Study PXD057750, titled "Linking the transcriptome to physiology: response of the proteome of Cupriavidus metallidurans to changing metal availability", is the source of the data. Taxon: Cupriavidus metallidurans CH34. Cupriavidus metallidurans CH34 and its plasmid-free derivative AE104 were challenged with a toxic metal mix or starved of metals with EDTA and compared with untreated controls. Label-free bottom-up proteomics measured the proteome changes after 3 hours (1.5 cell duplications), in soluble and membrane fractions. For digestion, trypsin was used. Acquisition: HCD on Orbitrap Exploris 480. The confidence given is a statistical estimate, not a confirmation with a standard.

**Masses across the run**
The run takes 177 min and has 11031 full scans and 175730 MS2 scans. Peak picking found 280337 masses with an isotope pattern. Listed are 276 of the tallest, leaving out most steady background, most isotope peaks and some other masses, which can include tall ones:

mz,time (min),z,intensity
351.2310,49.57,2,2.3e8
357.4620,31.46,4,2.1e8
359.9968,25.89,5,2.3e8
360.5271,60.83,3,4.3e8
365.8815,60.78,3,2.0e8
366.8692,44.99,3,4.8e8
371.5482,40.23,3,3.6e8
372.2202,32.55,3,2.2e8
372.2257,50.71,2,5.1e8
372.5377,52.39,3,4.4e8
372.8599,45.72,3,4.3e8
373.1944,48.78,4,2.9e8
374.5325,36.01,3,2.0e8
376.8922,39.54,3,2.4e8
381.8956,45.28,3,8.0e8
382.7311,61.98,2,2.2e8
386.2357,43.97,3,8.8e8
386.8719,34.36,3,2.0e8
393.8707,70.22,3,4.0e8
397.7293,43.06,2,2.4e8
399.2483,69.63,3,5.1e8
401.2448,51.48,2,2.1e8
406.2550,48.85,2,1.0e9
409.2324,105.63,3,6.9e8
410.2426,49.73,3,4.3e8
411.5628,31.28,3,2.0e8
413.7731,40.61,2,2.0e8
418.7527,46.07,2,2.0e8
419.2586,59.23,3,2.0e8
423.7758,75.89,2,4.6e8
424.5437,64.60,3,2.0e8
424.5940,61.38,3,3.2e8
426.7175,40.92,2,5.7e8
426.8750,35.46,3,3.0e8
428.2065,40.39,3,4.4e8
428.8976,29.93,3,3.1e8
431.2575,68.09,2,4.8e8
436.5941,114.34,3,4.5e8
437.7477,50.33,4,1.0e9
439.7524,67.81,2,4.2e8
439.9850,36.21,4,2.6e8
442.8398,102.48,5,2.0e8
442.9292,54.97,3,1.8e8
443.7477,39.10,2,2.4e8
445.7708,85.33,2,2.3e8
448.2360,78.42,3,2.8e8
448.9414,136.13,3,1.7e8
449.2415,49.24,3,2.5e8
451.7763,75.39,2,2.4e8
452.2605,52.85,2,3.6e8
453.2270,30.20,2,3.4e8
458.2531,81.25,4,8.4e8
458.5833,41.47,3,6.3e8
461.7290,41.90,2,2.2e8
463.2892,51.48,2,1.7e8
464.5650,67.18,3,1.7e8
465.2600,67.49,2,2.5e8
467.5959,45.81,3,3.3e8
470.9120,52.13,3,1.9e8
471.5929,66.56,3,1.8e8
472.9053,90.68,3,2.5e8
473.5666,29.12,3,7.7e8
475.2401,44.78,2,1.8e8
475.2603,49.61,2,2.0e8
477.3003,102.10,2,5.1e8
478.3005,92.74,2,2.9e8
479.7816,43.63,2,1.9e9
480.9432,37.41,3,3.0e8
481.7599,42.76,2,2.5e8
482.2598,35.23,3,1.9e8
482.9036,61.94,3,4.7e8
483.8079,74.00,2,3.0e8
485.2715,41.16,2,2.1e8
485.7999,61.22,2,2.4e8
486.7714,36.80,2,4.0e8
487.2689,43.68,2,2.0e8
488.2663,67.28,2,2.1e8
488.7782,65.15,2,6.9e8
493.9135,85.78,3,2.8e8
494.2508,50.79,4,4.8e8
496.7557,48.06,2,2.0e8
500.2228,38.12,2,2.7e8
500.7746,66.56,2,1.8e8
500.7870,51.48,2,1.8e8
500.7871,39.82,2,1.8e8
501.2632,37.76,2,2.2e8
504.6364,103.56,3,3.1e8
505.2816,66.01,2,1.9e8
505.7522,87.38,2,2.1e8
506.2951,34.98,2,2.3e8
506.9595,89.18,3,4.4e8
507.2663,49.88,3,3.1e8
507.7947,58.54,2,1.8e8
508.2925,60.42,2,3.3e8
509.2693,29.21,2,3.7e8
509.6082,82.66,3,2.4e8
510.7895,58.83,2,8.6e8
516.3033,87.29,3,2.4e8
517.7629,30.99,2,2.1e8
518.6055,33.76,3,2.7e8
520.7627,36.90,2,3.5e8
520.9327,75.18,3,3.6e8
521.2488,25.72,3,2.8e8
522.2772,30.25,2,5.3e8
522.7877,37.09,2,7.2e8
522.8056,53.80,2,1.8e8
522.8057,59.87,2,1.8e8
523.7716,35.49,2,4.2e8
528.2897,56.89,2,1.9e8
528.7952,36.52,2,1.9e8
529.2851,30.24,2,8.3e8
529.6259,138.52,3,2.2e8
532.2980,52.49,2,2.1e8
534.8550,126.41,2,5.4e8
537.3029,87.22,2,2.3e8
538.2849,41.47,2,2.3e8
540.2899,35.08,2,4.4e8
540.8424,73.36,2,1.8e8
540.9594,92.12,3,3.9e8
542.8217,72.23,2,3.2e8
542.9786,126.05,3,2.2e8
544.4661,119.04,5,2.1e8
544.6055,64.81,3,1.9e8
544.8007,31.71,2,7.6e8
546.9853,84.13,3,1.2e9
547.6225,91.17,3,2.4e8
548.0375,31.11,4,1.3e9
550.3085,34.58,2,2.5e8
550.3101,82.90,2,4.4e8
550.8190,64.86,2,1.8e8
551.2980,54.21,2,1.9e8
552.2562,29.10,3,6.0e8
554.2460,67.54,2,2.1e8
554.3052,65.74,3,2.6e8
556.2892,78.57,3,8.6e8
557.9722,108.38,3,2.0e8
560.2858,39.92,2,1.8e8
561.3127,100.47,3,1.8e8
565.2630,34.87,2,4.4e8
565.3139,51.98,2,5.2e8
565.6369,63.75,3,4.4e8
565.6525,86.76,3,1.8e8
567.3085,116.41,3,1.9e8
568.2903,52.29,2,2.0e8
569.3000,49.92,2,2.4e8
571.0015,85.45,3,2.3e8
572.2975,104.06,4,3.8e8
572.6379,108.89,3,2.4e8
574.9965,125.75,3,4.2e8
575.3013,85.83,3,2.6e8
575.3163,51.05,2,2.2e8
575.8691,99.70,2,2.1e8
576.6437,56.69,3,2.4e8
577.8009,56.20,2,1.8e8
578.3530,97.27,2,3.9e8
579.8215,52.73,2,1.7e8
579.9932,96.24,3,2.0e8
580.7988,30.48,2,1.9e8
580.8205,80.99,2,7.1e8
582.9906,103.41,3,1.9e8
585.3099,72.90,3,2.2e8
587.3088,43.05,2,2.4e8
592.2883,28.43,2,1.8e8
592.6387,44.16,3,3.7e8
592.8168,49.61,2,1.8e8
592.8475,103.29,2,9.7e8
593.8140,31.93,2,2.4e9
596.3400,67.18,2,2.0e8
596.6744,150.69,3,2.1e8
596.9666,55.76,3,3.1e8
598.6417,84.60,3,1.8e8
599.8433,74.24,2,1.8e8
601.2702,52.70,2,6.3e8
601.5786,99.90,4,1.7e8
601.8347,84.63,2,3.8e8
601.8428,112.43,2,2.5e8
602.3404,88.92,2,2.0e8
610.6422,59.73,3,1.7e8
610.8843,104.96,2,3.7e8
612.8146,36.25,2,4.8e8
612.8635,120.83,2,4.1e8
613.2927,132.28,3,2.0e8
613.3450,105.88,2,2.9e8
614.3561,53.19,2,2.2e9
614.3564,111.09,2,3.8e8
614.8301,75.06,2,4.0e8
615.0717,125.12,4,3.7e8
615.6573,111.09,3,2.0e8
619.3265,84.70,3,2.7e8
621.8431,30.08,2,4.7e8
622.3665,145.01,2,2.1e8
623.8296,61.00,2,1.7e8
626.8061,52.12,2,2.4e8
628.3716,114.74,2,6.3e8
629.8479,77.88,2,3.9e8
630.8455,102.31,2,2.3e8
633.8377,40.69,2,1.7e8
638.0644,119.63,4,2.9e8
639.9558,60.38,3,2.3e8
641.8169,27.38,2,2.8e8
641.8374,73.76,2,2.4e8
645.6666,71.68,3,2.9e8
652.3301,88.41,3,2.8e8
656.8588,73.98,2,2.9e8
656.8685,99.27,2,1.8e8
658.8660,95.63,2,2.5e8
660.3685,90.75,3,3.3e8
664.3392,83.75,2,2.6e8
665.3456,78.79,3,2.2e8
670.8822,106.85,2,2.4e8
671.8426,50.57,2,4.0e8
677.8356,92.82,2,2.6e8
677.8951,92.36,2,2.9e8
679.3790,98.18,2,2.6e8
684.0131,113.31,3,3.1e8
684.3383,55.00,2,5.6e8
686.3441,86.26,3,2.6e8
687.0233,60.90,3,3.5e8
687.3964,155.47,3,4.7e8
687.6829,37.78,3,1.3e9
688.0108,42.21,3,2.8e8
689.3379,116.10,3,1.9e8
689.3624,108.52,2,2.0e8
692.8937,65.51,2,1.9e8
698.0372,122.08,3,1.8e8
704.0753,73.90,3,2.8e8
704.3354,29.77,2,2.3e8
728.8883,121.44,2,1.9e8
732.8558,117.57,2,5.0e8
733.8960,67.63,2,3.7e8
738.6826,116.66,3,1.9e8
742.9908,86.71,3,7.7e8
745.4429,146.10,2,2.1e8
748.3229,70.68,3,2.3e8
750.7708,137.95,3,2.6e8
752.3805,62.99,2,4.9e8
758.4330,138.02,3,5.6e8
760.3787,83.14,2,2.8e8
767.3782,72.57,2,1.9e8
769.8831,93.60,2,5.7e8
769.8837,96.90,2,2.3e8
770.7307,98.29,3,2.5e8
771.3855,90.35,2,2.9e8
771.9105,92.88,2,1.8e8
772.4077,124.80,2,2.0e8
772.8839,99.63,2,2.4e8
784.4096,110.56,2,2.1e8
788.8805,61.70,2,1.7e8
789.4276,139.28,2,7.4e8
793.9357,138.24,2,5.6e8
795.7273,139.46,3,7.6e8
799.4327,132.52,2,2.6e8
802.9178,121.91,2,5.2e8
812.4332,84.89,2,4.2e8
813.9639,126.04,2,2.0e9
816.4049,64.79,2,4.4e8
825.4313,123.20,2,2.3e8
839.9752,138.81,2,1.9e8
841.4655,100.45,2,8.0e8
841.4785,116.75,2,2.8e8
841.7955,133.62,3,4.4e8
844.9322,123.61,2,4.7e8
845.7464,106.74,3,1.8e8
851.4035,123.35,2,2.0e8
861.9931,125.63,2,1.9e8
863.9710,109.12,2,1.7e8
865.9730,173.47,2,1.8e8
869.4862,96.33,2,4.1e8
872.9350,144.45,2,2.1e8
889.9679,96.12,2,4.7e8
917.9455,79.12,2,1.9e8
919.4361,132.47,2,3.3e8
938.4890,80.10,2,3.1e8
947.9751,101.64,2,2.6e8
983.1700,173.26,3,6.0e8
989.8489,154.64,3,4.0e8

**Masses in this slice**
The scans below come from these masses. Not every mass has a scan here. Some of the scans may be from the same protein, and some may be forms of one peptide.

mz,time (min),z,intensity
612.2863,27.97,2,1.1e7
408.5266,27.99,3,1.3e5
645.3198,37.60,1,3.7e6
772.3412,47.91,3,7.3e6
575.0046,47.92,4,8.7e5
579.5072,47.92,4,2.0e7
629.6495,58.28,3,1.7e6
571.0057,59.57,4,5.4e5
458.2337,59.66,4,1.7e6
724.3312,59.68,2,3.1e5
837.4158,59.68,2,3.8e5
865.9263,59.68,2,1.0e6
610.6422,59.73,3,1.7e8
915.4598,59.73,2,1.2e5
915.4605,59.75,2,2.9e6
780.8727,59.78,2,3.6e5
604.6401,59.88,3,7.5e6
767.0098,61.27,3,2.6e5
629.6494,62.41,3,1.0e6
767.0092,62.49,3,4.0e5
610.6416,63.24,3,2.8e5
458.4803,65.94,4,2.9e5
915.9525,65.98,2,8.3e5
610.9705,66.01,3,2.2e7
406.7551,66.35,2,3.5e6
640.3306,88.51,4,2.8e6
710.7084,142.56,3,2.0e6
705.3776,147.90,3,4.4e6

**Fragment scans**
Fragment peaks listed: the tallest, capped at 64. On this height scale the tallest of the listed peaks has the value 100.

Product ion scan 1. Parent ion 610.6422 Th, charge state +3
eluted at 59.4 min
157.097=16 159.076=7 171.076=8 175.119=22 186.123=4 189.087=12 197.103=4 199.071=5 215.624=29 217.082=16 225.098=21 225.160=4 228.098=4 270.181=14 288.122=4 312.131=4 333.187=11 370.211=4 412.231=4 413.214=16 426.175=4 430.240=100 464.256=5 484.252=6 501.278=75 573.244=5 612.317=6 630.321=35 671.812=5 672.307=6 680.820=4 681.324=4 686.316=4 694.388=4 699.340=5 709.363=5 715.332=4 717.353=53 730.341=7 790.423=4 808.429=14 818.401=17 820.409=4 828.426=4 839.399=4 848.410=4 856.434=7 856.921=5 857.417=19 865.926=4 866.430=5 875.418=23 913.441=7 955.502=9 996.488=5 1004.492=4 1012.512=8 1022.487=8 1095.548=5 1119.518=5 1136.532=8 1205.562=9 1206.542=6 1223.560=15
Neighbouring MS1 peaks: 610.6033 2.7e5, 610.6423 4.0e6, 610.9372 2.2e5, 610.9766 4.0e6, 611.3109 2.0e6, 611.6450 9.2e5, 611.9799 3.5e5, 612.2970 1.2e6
Fragment ions: 175.12 [y1] | 333.19 [y3] | 430.24 [y4] | 215.62 [y4 2+] | 501.28 [y5] | 630.32 [y6] | 717.35 [y7] | 818.40 [y8] | 875.42 [y9] | 1022.49 [y10] | 1136.53 [y11] | 1223.56 [y12] | 680.82 [y13 2+] | 865.93 [y17 2+] | 157.10 [b2] | 270.18 [b3] | 694.39 [b7] | 808.43 [b8] | 955.50 [b9] | 1012.51 [b10] | 412.23 [y4-H2O] | 413.21 [y4-NH3] | 484.25 [y5-NH3] | 699.34 [y7-H2O] | 857.42 [y9-H2O] | 1205.56 [y12-H2O] | 1206.54 [y12-NH3] | 671.81 [y13-H2O 2+] | 672.31 [y13-NH3 2+] | 715.33 [y14-H2O 2+] | 856.92 [y17-H2O 2+] | 790.42 [b8-H2O] | 1095.55 [b11-H2O] | 159.08 [GT internal] | 171.08 [TS-H2O internal] | 189.09 [TS internal] | 197.10 [SH-CO internal] | 199.07 [SE-H2O internal] | 217.08 [SE internal] | 225.10 [SH internal] | 312.13 [SHS internal] | 426.18 [SHSN internal] | 681.32 [y13 2+ 13C] | 866.43 [y17 2+ 13C]
Rank 1: VGLLSHSNFGTSEAPSAR
Confidence: firm, 99%

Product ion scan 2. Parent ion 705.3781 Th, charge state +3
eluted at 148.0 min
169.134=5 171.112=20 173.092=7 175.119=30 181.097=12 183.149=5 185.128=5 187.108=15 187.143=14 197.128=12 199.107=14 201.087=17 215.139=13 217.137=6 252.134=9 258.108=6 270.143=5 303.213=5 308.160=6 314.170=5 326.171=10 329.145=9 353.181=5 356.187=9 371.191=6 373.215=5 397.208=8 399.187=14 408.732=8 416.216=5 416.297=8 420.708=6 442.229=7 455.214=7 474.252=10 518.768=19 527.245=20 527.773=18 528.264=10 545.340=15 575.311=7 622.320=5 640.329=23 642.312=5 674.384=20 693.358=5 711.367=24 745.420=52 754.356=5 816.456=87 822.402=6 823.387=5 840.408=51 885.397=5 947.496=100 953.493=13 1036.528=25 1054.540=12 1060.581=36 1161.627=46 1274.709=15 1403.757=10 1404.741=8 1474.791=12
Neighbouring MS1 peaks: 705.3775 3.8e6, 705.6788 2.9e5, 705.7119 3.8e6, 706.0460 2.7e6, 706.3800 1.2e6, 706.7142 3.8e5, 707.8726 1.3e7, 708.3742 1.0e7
Fragment ions: 175.12 [y1] | 303.21 [y2] | 416.30 [y3] | 545.34 [y4] | 674.38 [y5] | 745.42 [y6] | 373.22 [y6 2+] | 816.46 [y7] | 408.73 [y7 2+] | 947.50 [y8] | 474.25 [y8 2+] | 1060.58 [y9] | 1161.63 [y10] | 1274.71 [y11] | 1403.76 [y12] | 1474.79 [y13] | 199.11 [b2] | 270.14 [b3] | 399.19 [b4] | 527.25 [b5] | 640.33 [b6] | 711.37 [b7] | 840.41 [b8] | 953.49 [b9] | 1054.54 [b10] | 181.10 [b2-H2O] | 252.13 [b3-H2O] | 622.32 [b6-H2O] | 693.36 [b7-H2O] | 822.40 [b8-H2O] | 823.39 [b8-NH3] | 1036.53 [b10-H2O] | 171.11 [a2] | 371.19 [a4] | 173.09 [TA internal] | 185.13 [LA internal] | 187.14 [IT-CO internal] | 197.13 [IT-H2O internal] | 201.09 [AE internal] | 215.14 [IT internal] | 258.11 [EQ internal] | 314.17 [LAE internal] | 329.15 [AEQ internal] | 442.23 [AEQL internal]
Rank 1: PTAEQLAEITIMAAEELKR
Confidence: firm, 99%

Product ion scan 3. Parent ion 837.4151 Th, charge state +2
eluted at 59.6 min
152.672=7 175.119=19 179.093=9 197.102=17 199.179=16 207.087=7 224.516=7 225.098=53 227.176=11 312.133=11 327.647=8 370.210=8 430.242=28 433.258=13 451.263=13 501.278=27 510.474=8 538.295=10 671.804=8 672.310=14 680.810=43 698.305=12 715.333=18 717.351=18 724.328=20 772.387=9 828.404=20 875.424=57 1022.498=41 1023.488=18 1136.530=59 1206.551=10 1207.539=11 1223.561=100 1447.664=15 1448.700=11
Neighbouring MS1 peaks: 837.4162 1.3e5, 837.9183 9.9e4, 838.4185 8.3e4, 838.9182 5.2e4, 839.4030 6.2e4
Compared with scan 1, this peptide measures about 156.09 Da lighter. Shared peaks include scan 1's y4, y5, y7, y9, y10, y11, y12 and y13 2+. Shifted by that mass: scan 1's b7 to 538.30 (b5 here).
Fragment ions: 175.12 [y1] | 430.24 [y4] | 501.28 [y5] | 717.35 [y7] | 875.42 [y9] | 1022.50 [y10] | 1136.53 [y11] | 1223.56 [y12] | 680.81 [y13 2+] | 1447.66 [y14] | 724.33 [y14 2+] | 227.18 [b2] | 451.26 [b4] | 538.30 [b5] | 1206.55 [y12-NH3] | 671.80 [y13-H2O 2+] | 672.31 [y13-NH3 2+] | 715.33 [y14-H2O 2+] | 433.26 [b4-H2O] | 199.18 [a2] | 828.40 [precursor-H2O 2+] | 197.10 [SH-CO internal] | 207.09 [SH-H2O internal] | 225.10 [SH internal]
Rank 1: LLSHSNFGTSEAPSAR
Confidence: firm, 99%

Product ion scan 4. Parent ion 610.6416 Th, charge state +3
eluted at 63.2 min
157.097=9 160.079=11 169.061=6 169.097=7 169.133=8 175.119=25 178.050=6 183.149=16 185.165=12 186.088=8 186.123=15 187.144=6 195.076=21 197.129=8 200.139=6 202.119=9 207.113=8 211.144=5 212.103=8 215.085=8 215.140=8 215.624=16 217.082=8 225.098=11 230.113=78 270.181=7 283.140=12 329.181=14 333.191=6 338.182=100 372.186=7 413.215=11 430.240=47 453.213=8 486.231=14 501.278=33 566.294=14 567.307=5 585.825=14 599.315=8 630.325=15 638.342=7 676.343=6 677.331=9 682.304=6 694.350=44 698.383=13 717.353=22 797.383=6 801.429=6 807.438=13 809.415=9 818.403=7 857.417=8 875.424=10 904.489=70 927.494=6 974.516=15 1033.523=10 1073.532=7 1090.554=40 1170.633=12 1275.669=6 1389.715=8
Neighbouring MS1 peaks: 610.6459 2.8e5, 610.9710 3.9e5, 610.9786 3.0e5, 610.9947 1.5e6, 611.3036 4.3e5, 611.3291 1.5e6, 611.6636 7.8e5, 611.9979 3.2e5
The same precursor as scan 1, but 4 min later. The peaks in common include that scan's y3, y4, y4 2+, y5, y6, y7, y8 and y9.
Fragment ions: 175.12 [y1] | 333.19 [y3] | 430.24 [y4] | 215.62 [y4 2+] | 501.28 [y5] | 630.33 [y6] | 717.35 [y7] | 818.40 [y8] | 875.42 [y9] | 157.10 [b2] | 270.18 [b3] | 413.22 [y4-NH3] | 207.11 [y4-NH3 2+] | 857.42 [y9-H2O] | 338.18 [LSH internal]
Rank 1: VGLLSHSNFGTSEAPSAR
Confidence: firm, 99%

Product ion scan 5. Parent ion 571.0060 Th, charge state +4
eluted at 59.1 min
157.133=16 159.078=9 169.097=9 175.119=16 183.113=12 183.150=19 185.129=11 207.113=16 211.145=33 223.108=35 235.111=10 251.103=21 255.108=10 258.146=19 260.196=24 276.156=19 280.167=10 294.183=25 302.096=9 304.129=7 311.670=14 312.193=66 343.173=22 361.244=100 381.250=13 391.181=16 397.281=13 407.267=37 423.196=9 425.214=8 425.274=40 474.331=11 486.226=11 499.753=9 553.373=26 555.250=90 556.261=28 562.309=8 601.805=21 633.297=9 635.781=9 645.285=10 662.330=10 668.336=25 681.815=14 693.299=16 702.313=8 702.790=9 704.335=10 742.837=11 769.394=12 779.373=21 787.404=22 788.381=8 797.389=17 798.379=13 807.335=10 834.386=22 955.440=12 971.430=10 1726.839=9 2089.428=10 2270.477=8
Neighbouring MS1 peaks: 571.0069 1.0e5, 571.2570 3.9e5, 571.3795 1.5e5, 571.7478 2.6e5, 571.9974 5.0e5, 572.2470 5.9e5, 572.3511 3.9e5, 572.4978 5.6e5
Fragment ions: 276.16 [y2] | 391.18 [y3] | 662.33 [y6] | 834.39 [y8] | 971.43 [y9] | 486.23 [y9 2+] | 635.78 [y12 2+] | 693.30 [y13 2+] | 807.34 [y15 2+] | 343.17 [b3] | 555.25 [b5] | 668.34 [b6] | 797.39 [b7] | 258.15 [y2-H2O] | 255.11 [b2-NH3] | 423.20 [b4-NH3] | 779.37 [b7-H2O]
Rank 1: DRAPDLEVDGE(-h2o)MHGDSALDEK
Confidence: tentative, 60%
Other possibilities: DRAPDLEVD(-h2o)GEMHGDSALDEK (speculative, 20%); something else (speculative, 20%)
Same sequence; the site is what is uncertain.

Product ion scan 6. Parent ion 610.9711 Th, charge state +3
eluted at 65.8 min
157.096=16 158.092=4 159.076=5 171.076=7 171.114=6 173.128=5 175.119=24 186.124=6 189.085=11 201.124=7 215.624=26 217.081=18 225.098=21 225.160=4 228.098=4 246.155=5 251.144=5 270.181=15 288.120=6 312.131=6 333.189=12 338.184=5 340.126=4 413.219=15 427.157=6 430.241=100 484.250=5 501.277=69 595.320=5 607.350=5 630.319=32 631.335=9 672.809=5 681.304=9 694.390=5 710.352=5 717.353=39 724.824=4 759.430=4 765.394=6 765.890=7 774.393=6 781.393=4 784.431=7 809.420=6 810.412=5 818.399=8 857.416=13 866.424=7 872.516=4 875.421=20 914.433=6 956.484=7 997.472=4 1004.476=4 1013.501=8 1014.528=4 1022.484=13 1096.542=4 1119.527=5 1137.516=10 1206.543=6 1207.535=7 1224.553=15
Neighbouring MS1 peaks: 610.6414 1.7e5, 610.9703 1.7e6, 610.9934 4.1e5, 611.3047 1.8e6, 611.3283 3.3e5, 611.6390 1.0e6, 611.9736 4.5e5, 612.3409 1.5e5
Against scan 1, this peptide measures about 0.99 Da heavier. Shared peaks include scan 1's y4, y4 2+, y5, y6, y7, y8, y9 and y10. Moved by the same mass: scan 1's b8 to 809.42, b9 to 956.48, b10 to 1013.50, y11 to 1137.52, y12 to 1224.55.
Fragment ions: 175.12 [y1] | 246.16 [y2] | 333.19 [y3] | 430.24 [y4] | 215.62 [y4 2+] | 501.28 [y5] | 251.14 [y5 2+] | 630.32 [y6] | 717.35 [y7] | 818.40 [y8] | 875.42 [y9] | 1022.48 [y10] | 1137.52 [y11] | 1224.55 [y12] | 681.30 [y13 2+] | 724.82 [y14 2+] | 866.42 [y17 2+] | 157.10 [b2] | 270.18 [b3] | 607.35 [b6] | 694.39 [b7] | 809.42 [b8] | 956.48 [b9] | 1013.50 [b10] | 158.09 [y1-NH3] | 413.22 [y4-NH3] | 484.25 [y5-NH3] | 857.42 [y9-H2O] | 1004.48 [y10-H2O] | 1206.54 [y12-H2O] | 1207.54 [y12-NH3] | 1096.54 [b11-H2O] | 159.08 [GT internal] | 171.08 [TS-H2O internal] | 171.11 [GL internal] | 173.13 [LS-CO internal] | 189.09 [TS internal] | 201.12 [LS internal] | 217.08 [SE internal] | 225.10 [SH internal] | 288.12 [SEA internal] | 312.13 [SHS internal] | 338.18 [LSH internal] | 340.13 [HSN(deam) internal] | 427.16 [SHSN(deam) internal]
Rank 1: VGLLSHSN(deam)FGTSEAPSAR
Confidence: firm, 99%

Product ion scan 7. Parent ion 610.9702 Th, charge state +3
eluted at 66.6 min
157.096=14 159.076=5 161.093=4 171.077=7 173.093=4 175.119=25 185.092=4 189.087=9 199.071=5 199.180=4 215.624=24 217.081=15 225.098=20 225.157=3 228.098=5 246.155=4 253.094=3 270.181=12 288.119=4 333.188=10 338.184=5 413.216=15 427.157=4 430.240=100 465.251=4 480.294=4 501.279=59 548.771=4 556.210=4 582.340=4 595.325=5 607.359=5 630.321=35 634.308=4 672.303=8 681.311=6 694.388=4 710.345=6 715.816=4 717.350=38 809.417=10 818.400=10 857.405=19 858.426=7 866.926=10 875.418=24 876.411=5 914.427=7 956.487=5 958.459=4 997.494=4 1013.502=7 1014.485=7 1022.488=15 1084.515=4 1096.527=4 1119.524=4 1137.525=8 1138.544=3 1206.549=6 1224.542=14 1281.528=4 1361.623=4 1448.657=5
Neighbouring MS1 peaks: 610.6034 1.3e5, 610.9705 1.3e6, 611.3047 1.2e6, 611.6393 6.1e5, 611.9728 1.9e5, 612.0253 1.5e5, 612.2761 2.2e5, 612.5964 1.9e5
The same precursor as scan 6. The peaks in common include scan 6's y6, y7, y8, y9, y10, y11, y12 and y13 2+.
Fragment ions: 175.12 [y1] | 246.16 [y2] | 333.19 [y3] | 430.24 [y4] | 215.62 [y4 2+] | 501.28 [y5] | 630.32 [y6] | 717.35 [y7] | 818.40 [y8] | 875.42 [y9] | 1022.49 [y10] | 1137.53 [y11] | 1224.54 [y12] | 1361.62 [y13] | 681.31 [y13 2+] | 1448.66 [y14] | 157.10 [b2] | 270.18 [b3] | 607.36 [b6] | 694.39 [b7] | 809.42 [b8] | 956.49 [b9] | 1013.50 [b10] | 413.22 [y4-NH3] | 857.41 [y9-H2O] | 1119.52 [y11-H2O] | 1206.55 [y12-H2O] | 672.30 [y13-H2O 2+] | 715.82 [y14-H2O 2+] | 1096.53 [b11-H2O] | 548.77 [b11-H2O 2+] | 159.08 [GT internal] | 161.09 [TS-CO internal] | 171.08 [TS-H2O internal] | 185.09 [PS internal] | 189.09 [TS internal] | 199.07 [SE-H2O internal] | 217.08 [SE internal] | 225.10 [SH internal] | 288.12 [SEA internal] | 338.18 [LSH internal] | 427.16 [SHSN(deam) internal]
Rank 1: VGLLSHSN(deam)FGTSEAPSAR
Confidence: firm, 99%

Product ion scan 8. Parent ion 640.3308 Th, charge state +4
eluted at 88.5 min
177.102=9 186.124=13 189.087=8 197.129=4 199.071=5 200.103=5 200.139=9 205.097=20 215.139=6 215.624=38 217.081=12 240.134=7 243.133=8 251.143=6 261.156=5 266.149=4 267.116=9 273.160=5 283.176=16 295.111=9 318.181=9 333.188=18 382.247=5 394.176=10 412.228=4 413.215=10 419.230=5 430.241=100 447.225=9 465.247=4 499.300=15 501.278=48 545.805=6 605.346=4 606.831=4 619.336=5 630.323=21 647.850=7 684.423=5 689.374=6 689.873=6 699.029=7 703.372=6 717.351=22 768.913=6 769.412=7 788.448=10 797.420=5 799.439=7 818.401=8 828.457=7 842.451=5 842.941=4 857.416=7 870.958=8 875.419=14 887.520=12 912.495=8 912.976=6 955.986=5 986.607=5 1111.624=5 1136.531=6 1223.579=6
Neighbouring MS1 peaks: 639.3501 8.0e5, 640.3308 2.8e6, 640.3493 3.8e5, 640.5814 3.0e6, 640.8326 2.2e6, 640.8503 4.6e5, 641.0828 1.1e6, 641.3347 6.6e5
Fragment ions: 333.19 [y3] | 430.24 [y4] | 215.62 [y4 2+] | 501.28 [y5] | 251.14 [y5 2+] | 630.32 [y6] | 717.35 [y7] | 818.40 [y8] | 875.42 [y9] | 1136.53 [y11] | 205.10 [b2] | 318.18 [b3] | 447.23 [b4] | 828.46 [b7] | 768.91 [b14 2+] | 842.45 [b15 2+] | 870.96 [b16 2+] | 412.23 [y4-H2O] | 413.22 [y4-NH3] | 857.42 [y9-H2O] | 703.37 [b13-NH3 2+] | 912.98 [b17-NH3 2+] | 955.99 [b18-H2O 2+] | 177.10 [a2] | 419.23 [a4] | 189.09 [TS internal] | 199.07 [SE-H2O internal] | 215.14 [IE-CO internal] | 217.08 [SE internal] | 243.13 [IE internal] | 283.18 [PK(cam) internal] | 382.25 [PK(cam)V internal] | 769.41 [b14 2+ 13C]
Rank 1: FGIEPK(cam)VGLLSHSNFGTSEAPSAR
Confidence: tentative, 40%
Other possibilities: FGIEPKVGLLSH(cam)SNFGTSEAPSAR (speculative, 25%); something else (speculative, 35%)
Same sequence; the site is what is uncertain.

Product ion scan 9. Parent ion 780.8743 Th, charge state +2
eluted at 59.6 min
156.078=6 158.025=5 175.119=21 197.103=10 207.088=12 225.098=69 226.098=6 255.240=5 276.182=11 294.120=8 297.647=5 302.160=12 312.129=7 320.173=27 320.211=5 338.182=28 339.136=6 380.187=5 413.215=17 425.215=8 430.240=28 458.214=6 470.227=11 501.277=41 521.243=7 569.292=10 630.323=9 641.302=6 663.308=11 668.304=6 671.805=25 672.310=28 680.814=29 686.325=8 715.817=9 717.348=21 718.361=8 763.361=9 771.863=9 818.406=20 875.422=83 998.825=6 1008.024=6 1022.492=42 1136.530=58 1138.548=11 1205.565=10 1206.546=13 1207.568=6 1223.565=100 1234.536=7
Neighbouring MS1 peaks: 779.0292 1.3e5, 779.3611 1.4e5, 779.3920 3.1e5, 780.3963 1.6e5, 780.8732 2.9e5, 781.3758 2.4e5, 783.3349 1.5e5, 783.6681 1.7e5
Compared with scan 3, the neutral mass is about 113.08 Da lighter. Shared peaks include that scan's y4, y5, y7, y9, y10, y11, y12 and y13 2+. Shifted by that mass: that scan's b4 to 338.18 (b3 here), b5 to 425.22 (b4 here).
Fragment ions: 175.12 [y1] | 430.24 [y4] | 501.28 [y5] | 630.32 [y6] | 717.35 [y7] | 818.41 [y8] | 875.42 [y9] | 1022.49 [y10] | 1136.53 [y11] | 1223.57 [y12] | 680.81 [y13 2+] | 338.18 [b3] | 425.22 [b4] | 686.33 [b6] | 413.22 [y4-NH3] | 1205.57 [y12-H2O] | 1206.55 [y12-NH3] | 671.81 [y13-H2O 2+] | 672.31 [y13-NH3 2+] | 715.82 [y14-NH3 2+] | 320.17 [b3-H2O] | 521.24 [b5-H2O] | 771.86 [precursor-H2O 2+] | 197.10 [SH-CO internal] | 207.09 [SH-H2O internal] | 225.10 [SH internal] | 294.12 [SHS-H2O internal] | 312.13 [SHS internal]
Rank 1: LSHSNFGTSEAPSAR
Confidence: firm, 99%

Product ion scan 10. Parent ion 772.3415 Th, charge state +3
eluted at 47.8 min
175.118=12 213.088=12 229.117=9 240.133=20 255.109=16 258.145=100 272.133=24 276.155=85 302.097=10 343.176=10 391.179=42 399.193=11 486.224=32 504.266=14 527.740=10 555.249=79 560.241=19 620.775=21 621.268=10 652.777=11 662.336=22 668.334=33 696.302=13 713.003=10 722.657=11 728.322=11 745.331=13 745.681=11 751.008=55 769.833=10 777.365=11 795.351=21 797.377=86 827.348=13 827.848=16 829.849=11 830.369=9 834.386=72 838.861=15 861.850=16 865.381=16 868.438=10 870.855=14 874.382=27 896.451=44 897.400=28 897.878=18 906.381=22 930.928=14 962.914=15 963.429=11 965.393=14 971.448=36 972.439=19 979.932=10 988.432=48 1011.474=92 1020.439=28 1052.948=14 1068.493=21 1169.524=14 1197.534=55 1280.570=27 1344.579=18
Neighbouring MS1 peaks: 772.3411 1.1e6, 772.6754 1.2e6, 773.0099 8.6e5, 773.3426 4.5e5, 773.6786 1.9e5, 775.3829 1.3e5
Fragment ions: 276.16 [y2] | 391.18 [y3] | 504.27 [y4] | 662.34 [y6] | 777.37 [y7] | 834.39 [y8] | 971.45 [y9] | 486.22 [y9 2+] | 652.78 [y12 2+] | 272.13 [b2] | 343.18 [b3] | 555.25 [b5] | 668.33 [b6] | 797.38 [b7] | 399.19 [b7 2+] | 896.45 [b8] | 1011.47 [b9] | 1068.49 [b10] | 1197.53 [b11] | 1344.58 [b12] | 769.83 [b14 2+] | 827.35 [b15 2+] | 870.86 [b16 2+] | 906.38 [b17 2+] | 962.91 [b18 2+] | 1020.44 [b19 2+] | 258.15 [y2-H2O] | 620.78 [y12-CH4SO 2+] | 255.11 [b2-NH3] | 1280.57 [b12-CH4SO] | 861.85 [b16-H2O 2+] | 897.88 [b17-NH3 2+] | 751.01 [precursor-CH4SO 3+] | 213.09 [PD internal] | 229.12 [DL internal] | 302.10 [DGE internal] | 827.85 [b15 2+ 13C]
Rank 1: DRAPDLEVDGEM(ox)HGDSALDEK
Confidence: firm, 99%

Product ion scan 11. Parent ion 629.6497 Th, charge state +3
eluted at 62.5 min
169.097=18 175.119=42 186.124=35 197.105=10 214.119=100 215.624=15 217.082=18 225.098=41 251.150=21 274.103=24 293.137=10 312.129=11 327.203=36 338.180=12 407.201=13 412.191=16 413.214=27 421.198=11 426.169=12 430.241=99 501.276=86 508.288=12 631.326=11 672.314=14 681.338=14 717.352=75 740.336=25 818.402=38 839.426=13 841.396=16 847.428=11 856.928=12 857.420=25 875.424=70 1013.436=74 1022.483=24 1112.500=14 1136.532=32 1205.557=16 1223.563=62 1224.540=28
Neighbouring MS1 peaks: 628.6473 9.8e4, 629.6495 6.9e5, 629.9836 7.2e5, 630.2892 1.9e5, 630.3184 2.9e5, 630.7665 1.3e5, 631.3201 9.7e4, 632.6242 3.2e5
Compared with scan 1, the neutral mass is about 57.02 Da heavier. Recurring here: that scan's y4 2+, y5, y7, y8, y9, y10, y11 and y12. Moved by the same mass: that scan's b2 to 214.12, b3 to 327.20.
Fragment ions: 175.12 [y1] | 430.24 [y4] | 215.62 [y4 2+] | 501.28 [y5] | 717.35 [y7] | 818.40 [y8] | 875.42 [y9] | 1022.48 [y10] | 1136.53 [y11] | 1223.56 [y12] | 214.12 [b2] | 327.20 [b3] | 413.21 [y4-NH3] | 857.42 [y9-H2O] | 1205.56 [y12-H2O] | 186.12 [a2] | 169.10 [AP internal] | 197.11 [SH-CO internal] | 217.08 [SE internal] | 225.10 [SH internal] | 312.13 [SHS internal] | 338.18 [LSH internal]
Rank 1: (cam)-VGLLSHSNFGTSEAPSAR
Confidence: fair, 75%
Other possibilities: something else (speculative, 25%)

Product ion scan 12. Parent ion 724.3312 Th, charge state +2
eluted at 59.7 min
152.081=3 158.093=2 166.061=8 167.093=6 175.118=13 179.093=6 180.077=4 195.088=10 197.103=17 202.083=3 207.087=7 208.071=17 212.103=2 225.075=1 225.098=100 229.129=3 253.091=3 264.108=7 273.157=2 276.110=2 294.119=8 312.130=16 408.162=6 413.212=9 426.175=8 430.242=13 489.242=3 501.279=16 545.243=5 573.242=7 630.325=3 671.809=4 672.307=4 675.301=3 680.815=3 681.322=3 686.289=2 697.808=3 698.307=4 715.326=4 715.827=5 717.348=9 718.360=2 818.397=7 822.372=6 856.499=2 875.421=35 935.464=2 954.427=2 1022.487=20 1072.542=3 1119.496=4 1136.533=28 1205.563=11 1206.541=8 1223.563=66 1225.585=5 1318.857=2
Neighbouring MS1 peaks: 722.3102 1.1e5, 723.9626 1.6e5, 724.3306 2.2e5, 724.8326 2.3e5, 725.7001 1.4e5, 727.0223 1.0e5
Compared with scan 9, this peptide measures about 113.09 Da lighter. The peaks in common include that scan's y6, y7, y8, y9, y10, y11, y12 and y13 2+. Moved by the same mass: scan 9's b3 to 225.10 (b2 here), b4 to 312.13 (b3 here), b6 to 573.24 (b5 here).
Fragment ions: 175.12 [y1] | 430.24 [y4] | 501.28 [y5] | 630.33 [y6] | 717.35 [y7] | 818.40 [y8] | 875.42 [y9] | 1022.49 [y10] | 1136.53 [y11] | 1223.56 [y12] | 680.82 [y13 2+] | 225.10 [b2] | 312.13 [b3] | 426.18 [b4] | 573.24 [b5] | 158.09 [y1-NH3] | 229.13 [y2-NH3] | 413.21 [y4-NH3] | 1119.50 [y11-NH3] | 1205.56 [y12-H2O] | 1206.54 [y12-NH3] | 671.81 [y13-H2O 2+] | 672.31 [y13-NH3 2+] | 207.09 [b2-H2O] | 294.12 [b3-H2O] | 408.16 [b4-H2O] | 197.10 [a2] | 545.24 [a5] | 715.33 [precursor-H2O 2+] | 715.83 [precursor-NH3 2+] | 202.08 [SN internal] | 681.32 [y13 2+ 13C]
Rank 1: SHSNFGTSEAPSAR
Confidence: firm, 99%

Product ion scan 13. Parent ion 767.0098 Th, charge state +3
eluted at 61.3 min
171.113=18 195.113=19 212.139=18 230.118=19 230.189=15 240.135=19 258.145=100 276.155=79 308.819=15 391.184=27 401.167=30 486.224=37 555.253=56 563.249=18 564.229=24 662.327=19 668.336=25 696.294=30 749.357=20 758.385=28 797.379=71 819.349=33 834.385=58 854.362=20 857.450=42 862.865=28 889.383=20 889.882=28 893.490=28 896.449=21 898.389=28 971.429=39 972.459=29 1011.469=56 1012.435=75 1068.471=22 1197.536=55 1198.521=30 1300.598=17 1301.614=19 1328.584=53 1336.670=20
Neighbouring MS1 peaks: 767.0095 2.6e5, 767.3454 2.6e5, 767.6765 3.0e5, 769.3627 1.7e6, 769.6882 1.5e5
Compared with scan 10, this peptide measures about 16.00 Da lighter. The peaks in common include that scan's b9, b11, y2, y3, y6, y8, y9 and y9 2+. Moved by the same mass, divided by the ion's charge: scan 10's b12 to 1328.58, b15 2+ to 819.35, b16 2+ to 862.87, b17 2+ to 898.39, b19 2+ to 1012.44.
Fragment ions: 276.16 [y2] | 391.18 [y3] | 662.33 [y6] | 834.39 [y8] | 971.43 [y9] | 486.22 [y9 2+] | 555.25 [b5] | 668.34 [b6] | 797.38 [b7] | 896.45 [b8] | 1011.47 [b9] | 1197.54 [b11] | 1328.58 [b12] | 819.35 [b15 2+] | 862.87 [b16 2+] | 898.39 [b17 2+] | 1012.44 [b19 2+] | 258.15 [y2-H2O] | 854.36 [b16-NH3 2+] | 889.38 [b17-H2O 2+] | 889.88 [b17-NH3 2+] | 401.17 [EVDG internal]
Rank 1: DRAPDLEVDGEMHGDSALDEK
Confidence: firm, 99%

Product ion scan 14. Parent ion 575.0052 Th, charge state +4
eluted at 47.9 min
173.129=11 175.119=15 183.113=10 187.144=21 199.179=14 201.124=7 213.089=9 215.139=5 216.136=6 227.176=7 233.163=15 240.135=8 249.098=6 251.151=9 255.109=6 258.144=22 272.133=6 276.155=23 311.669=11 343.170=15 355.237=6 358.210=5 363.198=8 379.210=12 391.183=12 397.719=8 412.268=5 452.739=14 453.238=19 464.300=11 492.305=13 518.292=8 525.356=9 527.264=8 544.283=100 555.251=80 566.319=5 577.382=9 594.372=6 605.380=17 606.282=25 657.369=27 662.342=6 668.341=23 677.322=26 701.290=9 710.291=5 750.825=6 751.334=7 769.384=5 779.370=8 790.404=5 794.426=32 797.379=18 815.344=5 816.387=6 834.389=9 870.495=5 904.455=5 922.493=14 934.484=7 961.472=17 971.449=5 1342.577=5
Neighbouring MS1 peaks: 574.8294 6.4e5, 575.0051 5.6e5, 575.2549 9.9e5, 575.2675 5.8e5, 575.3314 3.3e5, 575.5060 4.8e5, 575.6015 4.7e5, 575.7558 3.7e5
Compared with scan 10, the neutral mass is about 18.01 Da lighter. The peaks in common include scan 10's b5, b6, b7, y2, y3, y6, y8 and y9.
Fragment ions: 276.16 [y2] | 391.18 [y3] | 662.34 [y6] | 834.39 [y8] | 971.45 [y9] | 701.29 [y13 2+] | 750.83 [y14 2+] | 815.34 [y15 2+] | 272.13 [b2] | 343.17 [b3] | 555.25 [b5] | 668.34 [b6] | 797.38 [b7] | 258.14 [y2-H2O] | 816.39 [y8-H2O] | 255.11 [b2-NH3] | 779.37 [b7-H2O] | 527.26 [a5] | 769.38 [a7] | 751.33 [y14 2+ 13C]
Rank 1: DRAPDLEVD(-h2o)GEM(ox)HGDSALDEK
Confidence: tentative, 50%
Other possibilities: DRAPDLEVDGE(-h2o)M(ox)HGDSALDEK (speculative, 30%); something else (speculative, 20%)
Same sequence; the site is what is uncertain.

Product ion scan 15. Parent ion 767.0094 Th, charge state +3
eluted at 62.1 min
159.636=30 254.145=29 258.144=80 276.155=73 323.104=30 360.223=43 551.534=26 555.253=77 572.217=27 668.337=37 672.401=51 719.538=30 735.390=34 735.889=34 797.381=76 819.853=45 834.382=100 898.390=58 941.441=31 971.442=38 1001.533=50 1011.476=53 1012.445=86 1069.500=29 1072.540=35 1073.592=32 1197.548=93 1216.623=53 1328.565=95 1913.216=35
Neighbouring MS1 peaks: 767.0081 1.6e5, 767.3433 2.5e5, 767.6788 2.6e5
Same precursor as scan 13. Shared peaks include scan 13's b9, b11, b12, b17 2+, b19 2+, y2, y8 and y9.
Fragment ions: 276.16 [y2] | 834.38 [y8] | 971.44 [y9] | 555.25 [b5] | 668.34 [b6] | 797.38 [b7] | 1011.48 [b9] | 1197.55 [b11] | 1328.57 [b12] | 898.39 [b17 2+] | 1012.45 [b19 2+] | 258.14 [y2-H2O]
Rank 1: DRAPDLEVDGEMHGDSALDEK
Confidence: good, 90%

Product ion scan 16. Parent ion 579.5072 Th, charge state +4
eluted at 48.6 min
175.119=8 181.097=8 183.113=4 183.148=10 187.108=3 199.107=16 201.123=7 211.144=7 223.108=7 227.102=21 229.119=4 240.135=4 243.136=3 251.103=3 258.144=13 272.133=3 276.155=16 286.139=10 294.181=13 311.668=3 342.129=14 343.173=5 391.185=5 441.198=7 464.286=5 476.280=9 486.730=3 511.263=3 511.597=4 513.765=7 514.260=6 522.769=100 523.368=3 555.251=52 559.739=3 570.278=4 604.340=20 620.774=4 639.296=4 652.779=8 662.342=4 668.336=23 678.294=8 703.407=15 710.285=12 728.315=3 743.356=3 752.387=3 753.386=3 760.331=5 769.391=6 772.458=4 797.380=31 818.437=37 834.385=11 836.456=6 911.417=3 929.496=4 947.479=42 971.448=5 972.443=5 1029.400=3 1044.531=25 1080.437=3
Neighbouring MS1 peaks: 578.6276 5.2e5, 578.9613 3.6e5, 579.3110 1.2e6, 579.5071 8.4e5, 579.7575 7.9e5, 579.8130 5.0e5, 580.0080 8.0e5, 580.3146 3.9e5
Same neutral mass as scan 10, at another charge. Recurring here: that scan's b6, b7, y2, y3, y6, y8, y9 and y12 2+.
Fragment ions: 276.16 [y2] | 391.19 [y3] | 662.34 [y6] | 834.39 [y8] | 971.45 [y9] | 559.74 [y10 2+] | 652.78 [y12 2+] | 710.29 [y13 2+] | 272.13 [b2] | 343.17 [b3] | 555.25 [b5] | 668.34 [b6] | 797.38 [b7] | 258.14 [y2-H2O] | 760.33 [y7-NH3] | 620.77 [y12-CH4SO 2+] | 678.29 [y13-CH4SO 2+] | 972.44 [y9 13C]
Rank 1: DRAPDLEVDGEM(ox)HGDSALDEK
Confidence: firm, 99%

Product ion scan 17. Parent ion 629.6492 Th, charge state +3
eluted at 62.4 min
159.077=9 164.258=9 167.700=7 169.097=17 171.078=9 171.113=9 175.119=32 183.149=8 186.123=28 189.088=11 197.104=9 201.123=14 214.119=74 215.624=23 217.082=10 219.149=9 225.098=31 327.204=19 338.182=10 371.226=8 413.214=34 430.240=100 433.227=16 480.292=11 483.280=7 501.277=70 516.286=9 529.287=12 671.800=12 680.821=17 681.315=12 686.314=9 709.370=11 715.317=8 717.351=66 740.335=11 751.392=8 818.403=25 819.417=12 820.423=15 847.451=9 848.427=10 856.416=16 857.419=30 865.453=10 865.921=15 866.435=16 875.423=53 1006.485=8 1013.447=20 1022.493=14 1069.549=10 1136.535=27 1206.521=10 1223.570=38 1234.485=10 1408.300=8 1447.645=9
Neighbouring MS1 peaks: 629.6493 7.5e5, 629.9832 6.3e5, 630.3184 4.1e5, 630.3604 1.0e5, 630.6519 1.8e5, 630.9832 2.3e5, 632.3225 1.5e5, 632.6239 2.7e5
Relative to scan 1, this peptide measures about 57.02 Da heavier. Recurring here: that scan's y7, y8, y9, y10, y11, y12, y13 2+ and y17 2+. Shifted by that mass: that scan's b2 to 214.12, b3 to 327.20, b8 to 865.45, b10 to 1069.55.
Fragment ions: 175.12 [y1] | 430.24 [y4] | 215.62 [y4 2+] | 501.28 [y5] | 717.35 [y7] | 818.40 [y8] | 875.42 [y9] | 1022.49 [y10] | 1136.54 [y11] | 1223.57 [y12] | 680.82 [y13 2+] | 1447.65 [y14] | 865.92 [y17 2+] | 214.12 [b2] | 327.20 [b3] | 865.45 [b8] | 433.23 [b8 2+] | 1069.55 [b10] | 413.21 [y4-NH3] | 857.42 [y9-H2O] | 715.32 [y14-H2O 2+] | 847.45 [b8-H2O] | 848.43 [b8-NH3] | 186.12 [a2] | 159.08 [GT internal] | 169.10 [AP internal] | 171.08 [TS-H2O internal] | 171.11 [GL internal] | 189.09 [TS internal] | 197.10 [SH-CO internal] | 201.12 [LS internal] | 217.08 [SE internal] | 225.10 [SH internal] | 338.18 [LSH internal] | 371.23 [GLLS internal]
Rank 1: (cam)-VGLLSHSNFGTSEAPSAR
Confidence: good, 85%
Other possibilities: something else (speculative, 15%)

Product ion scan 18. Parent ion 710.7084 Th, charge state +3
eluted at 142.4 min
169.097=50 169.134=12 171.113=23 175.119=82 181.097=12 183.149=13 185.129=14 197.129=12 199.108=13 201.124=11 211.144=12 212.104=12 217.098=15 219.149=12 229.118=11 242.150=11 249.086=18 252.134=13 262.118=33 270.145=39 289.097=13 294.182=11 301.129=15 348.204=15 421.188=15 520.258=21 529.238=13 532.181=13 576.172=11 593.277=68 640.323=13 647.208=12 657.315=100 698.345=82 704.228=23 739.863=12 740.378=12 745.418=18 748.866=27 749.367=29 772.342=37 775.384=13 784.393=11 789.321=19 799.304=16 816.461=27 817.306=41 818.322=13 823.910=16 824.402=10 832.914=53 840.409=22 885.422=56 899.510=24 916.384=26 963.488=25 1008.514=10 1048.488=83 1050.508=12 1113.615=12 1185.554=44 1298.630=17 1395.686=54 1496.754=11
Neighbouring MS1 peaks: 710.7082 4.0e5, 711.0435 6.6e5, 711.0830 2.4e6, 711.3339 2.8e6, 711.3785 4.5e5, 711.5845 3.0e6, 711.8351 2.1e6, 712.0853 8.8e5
Compared with scan 2, the neutral mass is about 15.99 Da heavier. Shared peaks include scan 2's b2, b3, b6, b8, y1, y6 and y7. Shifted by that mass: that scan's y8 to 963.49.
Fragment ions: 175.12 [y1] | 745.42 [y6] | 816.46 [y7] | 963.49 [y8] | 199.11 [b2] | 270.15 [b3] | 640.32 [b6] | 840.41 [b8] | 1008.51 [y18-NH3 2+] | 181.10 [b2-H2O] | 252.13 [b3-H2O] | 171.11 [a2] | 242.15 [a3]
Rank 1: PTAEQLAEITIM(ox)AAEELKR
Confidence: good, 90%

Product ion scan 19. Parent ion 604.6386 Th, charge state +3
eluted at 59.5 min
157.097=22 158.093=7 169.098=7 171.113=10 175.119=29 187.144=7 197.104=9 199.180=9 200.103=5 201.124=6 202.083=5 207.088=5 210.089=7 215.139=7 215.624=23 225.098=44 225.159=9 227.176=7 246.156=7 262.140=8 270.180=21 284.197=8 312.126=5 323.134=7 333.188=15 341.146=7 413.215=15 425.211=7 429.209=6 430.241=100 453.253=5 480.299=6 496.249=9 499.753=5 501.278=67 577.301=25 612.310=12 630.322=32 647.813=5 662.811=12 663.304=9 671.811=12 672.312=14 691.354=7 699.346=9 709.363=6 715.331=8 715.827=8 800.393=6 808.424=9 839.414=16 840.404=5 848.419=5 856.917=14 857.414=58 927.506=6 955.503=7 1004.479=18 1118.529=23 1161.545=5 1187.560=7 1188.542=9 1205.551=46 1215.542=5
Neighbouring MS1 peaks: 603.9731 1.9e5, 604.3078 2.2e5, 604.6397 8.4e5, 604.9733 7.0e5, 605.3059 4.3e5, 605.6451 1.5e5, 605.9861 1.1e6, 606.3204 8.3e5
Relative to scan 4, the neutral mass is about 18.01 Da lighter. Recurring here: that scan's b2, b3, y1, y3, y4, y4 2+, y5 and y6. Shifted by that mass: that scan's y7 to 699.35, y8 to 800.39, y9 to 857.41.
Fragment ions: 175.12 [y1] | 246.16 [y2] | 333.19 [y3] | 430.24 [y4] | 215.62 [y4 2+] | 501.28 [y5] | 630.32 [y6] | 699.35 [y7] | 800.39 [y8] | 857.41 [y9] | 429.21 [y9 2+] | 1004.48 [y10] | 1118.53 [y11] | 1205.55 [y12] | 671.81 [y13 2+] | 715.33 [y14 2+] | 856.92 [y17 2+] | 157.10 [b2] | 270.18 [b3] | 808.42 [b8] | 955.50 [b9] | 158.09 [y1-NH3] | 413.22 [y4-NH3] | 612.31 [y6-H2O] | 662.81 [y13-H2O 2+] | 663.30 [y13-NH3 2+] | 647.81 [b13-NH3 2+] | 927.51 [a9] | 169.10 [AP internal] | 171.11 [GL internal] | 197.10 [SH-CO internal] | 199.18 [LL-CO internal] | 201.12 [LS internal] | 202.08 [SN internal] | 207.09 [SH-H2O internal] | 225.10 [SH internal] | 227.18 [LL internal] | 284.20 [GLL internal] | 425.21 [LSHS internal] | 672.31 [y13 2+ 13C] | 715.83 [y14 2+ 13C]
Rank 1: VGLLSHSNFGTS(-h2o)EAPSAR
Confidence: fair, 65%
Other possibilities: VGLLSHSNFGT(-h2o)SEAPSAR (speculative, 20%); something else (speculative, 15%)
Same sequence; the site is what is uncertain.

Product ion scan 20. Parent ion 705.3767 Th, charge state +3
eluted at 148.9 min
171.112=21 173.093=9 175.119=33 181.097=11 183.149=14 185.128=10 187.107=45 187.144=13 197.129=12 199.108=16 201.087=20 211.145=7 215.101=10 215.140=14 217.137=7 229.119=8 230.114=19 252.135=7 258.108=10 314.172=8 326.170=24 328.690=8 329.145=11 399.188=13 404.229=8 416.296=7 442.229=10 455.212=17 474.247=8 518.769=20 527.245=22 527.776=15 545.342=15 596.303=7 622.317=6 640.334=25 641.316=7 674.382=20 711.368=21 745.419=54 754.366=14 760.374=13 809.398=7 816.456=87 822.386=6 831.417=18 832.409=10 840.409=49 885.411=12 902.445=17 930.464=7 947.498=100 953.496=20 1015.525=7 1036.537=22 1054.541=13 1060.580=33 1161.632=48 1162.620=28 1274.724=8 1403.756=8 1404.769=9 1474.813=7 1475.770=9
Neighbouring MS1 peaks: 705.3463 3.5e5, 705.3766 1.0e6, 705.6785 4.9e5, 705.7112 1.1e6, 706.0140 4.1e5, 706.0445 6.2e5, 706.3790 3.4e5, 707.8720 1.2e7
The same precursor as scan 2. Shared peaks include that scan's y6, y7, y8, y8 2+, y9, y10, y11 and y12.
Fragment ions: 175.12 [y1] | 416.30 [y3] | 545.34 [y4] | 674.38 [y5] | 745.42 [y6] | 816.46 [y7] | 947.50 [y8] | 474.25 [y8 2+] | 1060.58 [y9] | 1161.63 [y10] | 1274.72 [y11] | 1403.76 [y12] | 199.11 [b2] | 399.19 [b4] | 527.25 [b5] | 640.33 [b6] | 711.37 [b7] | 840.41 [b8] | 953.50 [b9] | 1054.54 [b10] | 328.69 [y5-H2O 2+] | 930.46 [y8-NH3] | 181.10 [b2-H2O] | 252.14 [b3-H2O] | 622.32 [b6-H2O] | 1036.54 [b10-H2O] | 171.11 [a2] | 173.09 [TA internal] | 185.13 [LA internal] | 187.14 [IT-CO internal] | 197.13 [IT-H2O internal] | 201.09 [AE internal] | 215.14 [IT internal] | 230.11 [EQ-CO internal] | 258.11 [EQ internal] | 314.17 [LAE internal] | 329.15 [AEQ internal] | 442.23 [AEQL internal] | 1404.77 [y12 13C]
Rank 1: PTAEQLAEITIMAAEELKR
Confidence: firm, 99%

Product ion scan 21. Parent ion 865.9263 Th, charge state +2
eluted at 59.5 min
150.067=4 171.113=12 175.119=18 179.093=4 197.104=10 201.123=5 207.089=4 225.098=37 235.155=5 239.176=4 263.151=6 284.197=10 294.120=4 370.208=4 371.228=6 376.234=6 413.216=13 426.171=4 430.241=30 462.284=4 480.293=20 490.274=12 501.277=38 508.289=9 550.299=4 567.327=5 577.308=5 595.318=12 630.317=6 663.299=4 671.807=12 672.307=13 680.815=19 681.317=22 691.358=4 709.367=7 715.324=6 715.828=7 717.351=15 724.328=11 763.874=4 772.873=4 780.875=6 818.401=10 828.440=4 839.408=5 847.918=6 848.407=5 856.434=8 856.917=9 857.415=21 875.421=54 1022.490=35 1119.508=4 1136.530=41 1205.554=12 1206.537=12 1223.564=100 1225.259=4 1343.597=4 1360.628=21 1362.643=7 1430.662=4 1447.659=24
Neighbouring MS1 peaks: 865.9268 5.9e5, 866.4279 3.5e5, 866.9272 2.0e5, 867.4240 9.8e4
Against scan 3, this peptide measures about 57.02 Da heavier. The two peak together, so the shorter may have broken off the longer in the ion source. Shared peaks include scan 3's y7, y9, y10, y11, y12, y13 2+, y14 and y14 2+. Shifted by that mass: scan 3's b2 to 284.20 (b3 here), b4 to 508.29 (b5 here), b5 to 595.32 (b6 here).
Fragment ions: 175.12 [y1] | 430.24 [y4] | 501.28 [y5] | 630.32 [y6] | 717.35 [y7] | 818.40 [y8] | 875.42 [y9] | 1022.49 [y10] | 1136.53 [y11] | 1223.56 [y12] | 1360.63 [y13] | 680.82 [y13 2+] | 1447.66 [y14] | 724.33 [y14 2+] | 780.88 [y15 2+] | 171.11 [b2] | 284.20 [b3] | 371.23 [b4] | 508.29 [b5] | 595.32 [b6] | 709.37 [b7] | 856.43 [b8] | 413.22 [y4-NH3] | 1119.51 [y11-NH3] | 1205.55 [y12-H2O] | 1206.54 [y12-NH3] | 1343.60 [y13-NH3] | 671.81 [y13-H2O 2+] | 672.31 [y13-NH3 2+] | 715.32 [y14-H2O 2+] | 490.27 [b5-H2O] | 577.31 [b6-H2O] | 691.36 [b7-H2O] | 839.41 [b8-NH3] | 480.29 [a5] | 567.33 [a6] | 828.44 [a8] | 856.92 [precursor-H2O 2+] | 857.42 [precursor-NH3 2+] | 197.10 [SH-CO internal] | 201.12 [LS internal] | 207.09 [SH-H2O internal] | 225.10 [SH internal] | 426.17 [SHSN internal] | 681.32 [y13 2+ 13C] | 715.83 [y14-H2O 2+ 13C]
Rank 1: GLLSHSNFGTSEAPSAR
Confidence: firm, 99%

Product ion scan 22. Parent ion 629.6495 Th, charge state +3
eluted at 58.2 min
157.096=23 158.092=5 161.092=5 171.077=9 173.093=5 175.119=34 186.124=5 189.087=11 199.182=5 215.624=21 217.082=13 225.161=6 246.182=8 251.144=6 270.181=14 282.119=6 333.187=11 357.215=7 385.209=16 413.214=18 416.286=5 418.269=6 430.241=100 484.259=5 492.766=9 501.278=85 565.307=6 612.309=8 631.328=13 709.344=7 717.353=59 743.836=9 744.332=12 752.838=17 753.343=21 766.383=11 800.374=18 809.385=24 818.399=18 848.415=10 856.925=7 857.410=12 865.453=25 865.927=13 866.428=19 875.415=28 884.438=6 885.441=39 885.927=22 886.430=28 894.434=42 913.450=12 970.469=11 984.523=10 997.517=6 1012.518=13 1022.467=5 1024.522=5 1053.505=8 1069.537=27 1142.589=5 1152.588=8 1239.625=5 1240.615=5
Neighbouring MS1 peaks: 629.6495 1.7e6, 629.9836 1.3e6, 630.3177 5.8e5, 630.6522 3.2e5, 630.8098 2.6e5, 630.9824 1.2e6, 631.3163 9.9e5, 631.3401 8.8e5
Same precursor as scan 17, but 4 min earlier. A modification may sit on another residue here, which would move the fragments between the two sites. Recurring here: scan 17's b10, y1, y4, y4 2+, y5, y7, y8 and y9.
Fragment ions: 175.12 [y1] | 333.19 [y3] | 430.24 [y4] | 215.62 [y4 2+] | 501.28 [y5] | 251.14 [y5 2+] | 717.35 [y7] | 818.40 [y8] | 875.42 [y9] | 752.84 [y14 2+] | 809.39 [y15 2+] | 865.93 [y16 2+] | 894.43 [y17 2+] | 157.10 [b2] | 270.18 [b3] | 865.45 [b8] | 1012.52 [b9] | 1069.54 [b10] | 856.93 [b17 2+] | 158.09 [y1-NH3] | 413.21 [y4-NH3] | 612.31 [y6-H2O] | 857.41 [y9-H2O] | 743.84 [y14-H2O 2+] | 744.33 [y14-NH3 2+] | 800.37 [y15-H2O 2+] | 885.44 [y17-H2O 2+] | 885.93 [y17-NH3 2+] | 1152.59 [b11-H2O] | 1239.63 [b12-H2O] | 984.52 [a9] | 161.09 [TS-CO internal] | 171.08 [TS-H2O internal] | 189.09 [TS internal] | 217.08 [SE internal] | 282.12 [SH(cam) internal] | 753.34 [y14 2+ 13C] | 866.43 [y16 2+ 13C] | 886.43 [y17-NH3 2+ 13C]
Rank 1: VGLLSH(cam)SNFGTSEAPSAR
Confidence: fair, 70%
Other possibilities: something else (speculative, 30%)

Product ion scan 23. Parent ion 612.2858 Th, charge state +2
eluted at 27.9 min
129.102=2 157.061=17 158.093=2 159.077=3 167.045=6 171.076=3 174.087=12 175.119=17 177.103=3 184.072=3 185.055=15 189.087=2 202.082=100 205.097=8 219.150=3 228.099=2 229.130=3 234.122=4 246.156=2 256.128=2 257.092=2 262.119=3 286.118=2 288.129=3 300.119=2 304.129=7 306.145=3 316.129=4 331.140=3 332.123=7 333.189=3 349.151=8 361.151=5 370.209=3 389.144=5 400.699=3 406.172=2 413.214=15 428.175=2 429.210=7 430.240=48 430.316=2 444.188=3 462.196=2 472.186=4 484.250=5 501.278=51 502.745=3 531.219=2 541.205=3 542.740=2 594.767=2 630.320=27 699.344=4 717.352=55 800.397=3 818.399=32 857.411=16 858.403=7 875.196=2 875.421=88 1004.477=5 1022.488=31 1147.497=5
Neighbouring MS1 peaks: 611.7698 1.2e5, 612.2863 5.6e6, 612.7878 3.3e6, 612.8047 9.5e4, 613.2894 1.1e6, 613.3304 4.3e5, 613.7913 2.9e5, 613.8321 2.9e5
Relative to scan 12, the neutral mass is about 224.09 Da lighter. Recurring here: scan 12's y1, y4, y5, y6, y7, y8, y9 and y10. Shifted by that mass: scan 12's b4 to 202.08 (b2 here), b5 to 349.15 (b3 here).
Fragment ions: 175.12 [y1] | 246.16 [y2] | 333.19 [y3] | 430.24 [y4] | 501.28 [y5] | 630.32 [y6] | 717.35 [y7] | 818.40 [y8] | 875.42 [y9] | 1022.49 [y10] | 202.08 [b2] | 349.15 [b3] | 406.17 [b4] | 158.09 [y1-NH3] | 229.13 [y2-NH3] | 413.21 [y4-NH3] | 484.25 [y5-NH3] | 699.34 [y7-H2O] | 400.70 [y8-H2O 2+] | 857.41 [y9-H2O] | 429.21 [y9-H2O 2+] | 1004.48 [y10-H2O] | 502.75 [y10-H2O 2+] | 184.07 [b2-H2O] | 185.06 [b2-NH3] | 331.14 [b3-H2O] | 332.12 [b3-NH3] | 389.14 [b4-NH3] | 174.09 [a2] | 159.08 [GT internal] | 171.08 [TS-H2O internal] | 177.10 [FG-CO internal] | 189.09 [TS internal] | 205.10 [FG internal] | 234.12 [NF-CO internal] | 256.13 [APS internal] | 262.12 [NF internal] | 306.15 [FGT internal]
Rank 1: SNFGTSEAPSAR
Confidence: firm, 99%

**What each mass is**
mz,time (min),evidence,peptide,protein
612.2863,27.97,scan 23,SNFGTSEAPSAR,maeB1
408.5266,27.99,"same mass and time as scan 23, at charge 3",SNFGTSEAPSAR,maeB1
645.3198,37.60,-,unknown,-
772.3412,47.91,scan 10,DRAPDLEVDGEM(ox)HGDSALDEK,maeB1
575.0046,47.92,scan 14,DRAPDLEVD(-h2o)GEM(ox)HGDSALDEK (site uncertain),maeB1
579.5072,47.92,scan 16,DRAPDLEVDGEM(ox)HGDSALDEK,maeB1
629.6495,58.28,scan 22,VGLLSH(cam)SNFGTSEAPSAR (uncertain),"maeB1, if the peptide is right"
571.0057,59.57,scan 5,DRAPDLEVDGE(-h2o)MHGDSALDEK (site uncertain),maeB1
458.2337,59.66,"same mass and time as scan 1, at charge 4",VGLLSHSNFGTSEAPSAR,maeB1
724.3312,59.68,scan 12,SHSNFGTSEAPSAR,maeB1
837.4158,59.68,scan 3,LLSHSNFGTSEAPSAR,maeB1
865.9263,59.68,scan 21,GLLSHSNFGTSEAPSAR,maeB1
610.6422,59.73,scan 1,VGLLSHSNFGTSEAPSAR,maeB1
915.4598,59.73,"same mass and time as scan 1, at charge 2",VGLLSHSNFGTSEAPSAR,maeB1
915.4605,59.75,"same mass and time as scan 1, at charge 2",VGLLSHSNFGTSEAPSAR,maeB1
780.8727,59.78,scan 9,LSHSNFGTSEAPSAR,maeB1
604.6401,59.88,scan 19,VGLLSHSNFGTS(-h2o)EAPSAR (site uncertain),maeB1
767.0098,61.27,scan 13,DRAPDLEVDGEMHGDSALDEK,maeB1
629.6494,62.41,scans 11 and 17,(cam)-VGLLSHSNFGTSEAPSAR,maeB1
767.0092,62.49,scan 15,DRAPDLEVDGEMHGDSALDEK,maeB1
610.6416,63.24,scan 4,VGLLSHSNFGTSEAPSAR,maeB1
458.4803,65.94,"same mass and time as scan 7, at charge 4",VGLLSHSN(deam)FGTSEAPSAR,maeB1
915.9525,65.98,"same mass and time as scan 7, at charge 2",VGLLSHSN(deam)FGTSEAPSAR,maeB1
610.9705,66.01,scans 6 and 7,VGLLSHSN(deam)FGTSEAPSAR,maeB1
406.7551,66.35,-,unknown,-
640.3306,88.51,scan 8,FGIEPK(cam)VGLLSHSNFGTSEAPSAR (only a guess),"maeB1, if the peptide is right"
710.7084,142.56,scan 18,PTAEQLAEITIM(ox)AAEELKR,maeB1
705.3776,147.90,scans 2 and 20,PTAEQLAEITIMAAEELKR,maeB1

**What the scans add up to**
- Scans 1, 2, 3, 4, 5, 6, 7, 9, 10, 12, 13, 14, 15, 16, 17, 18, 19, 20, 21 and 23: 8 peptides of Fused malic enzyme oxidoreductase phosphotransacetylase (maeB1, Q1LIV8). These scans cover residues 707-725, 732-749 and 760-780 of its 861 residues. Scans 8, 11 and 22 may belong here too.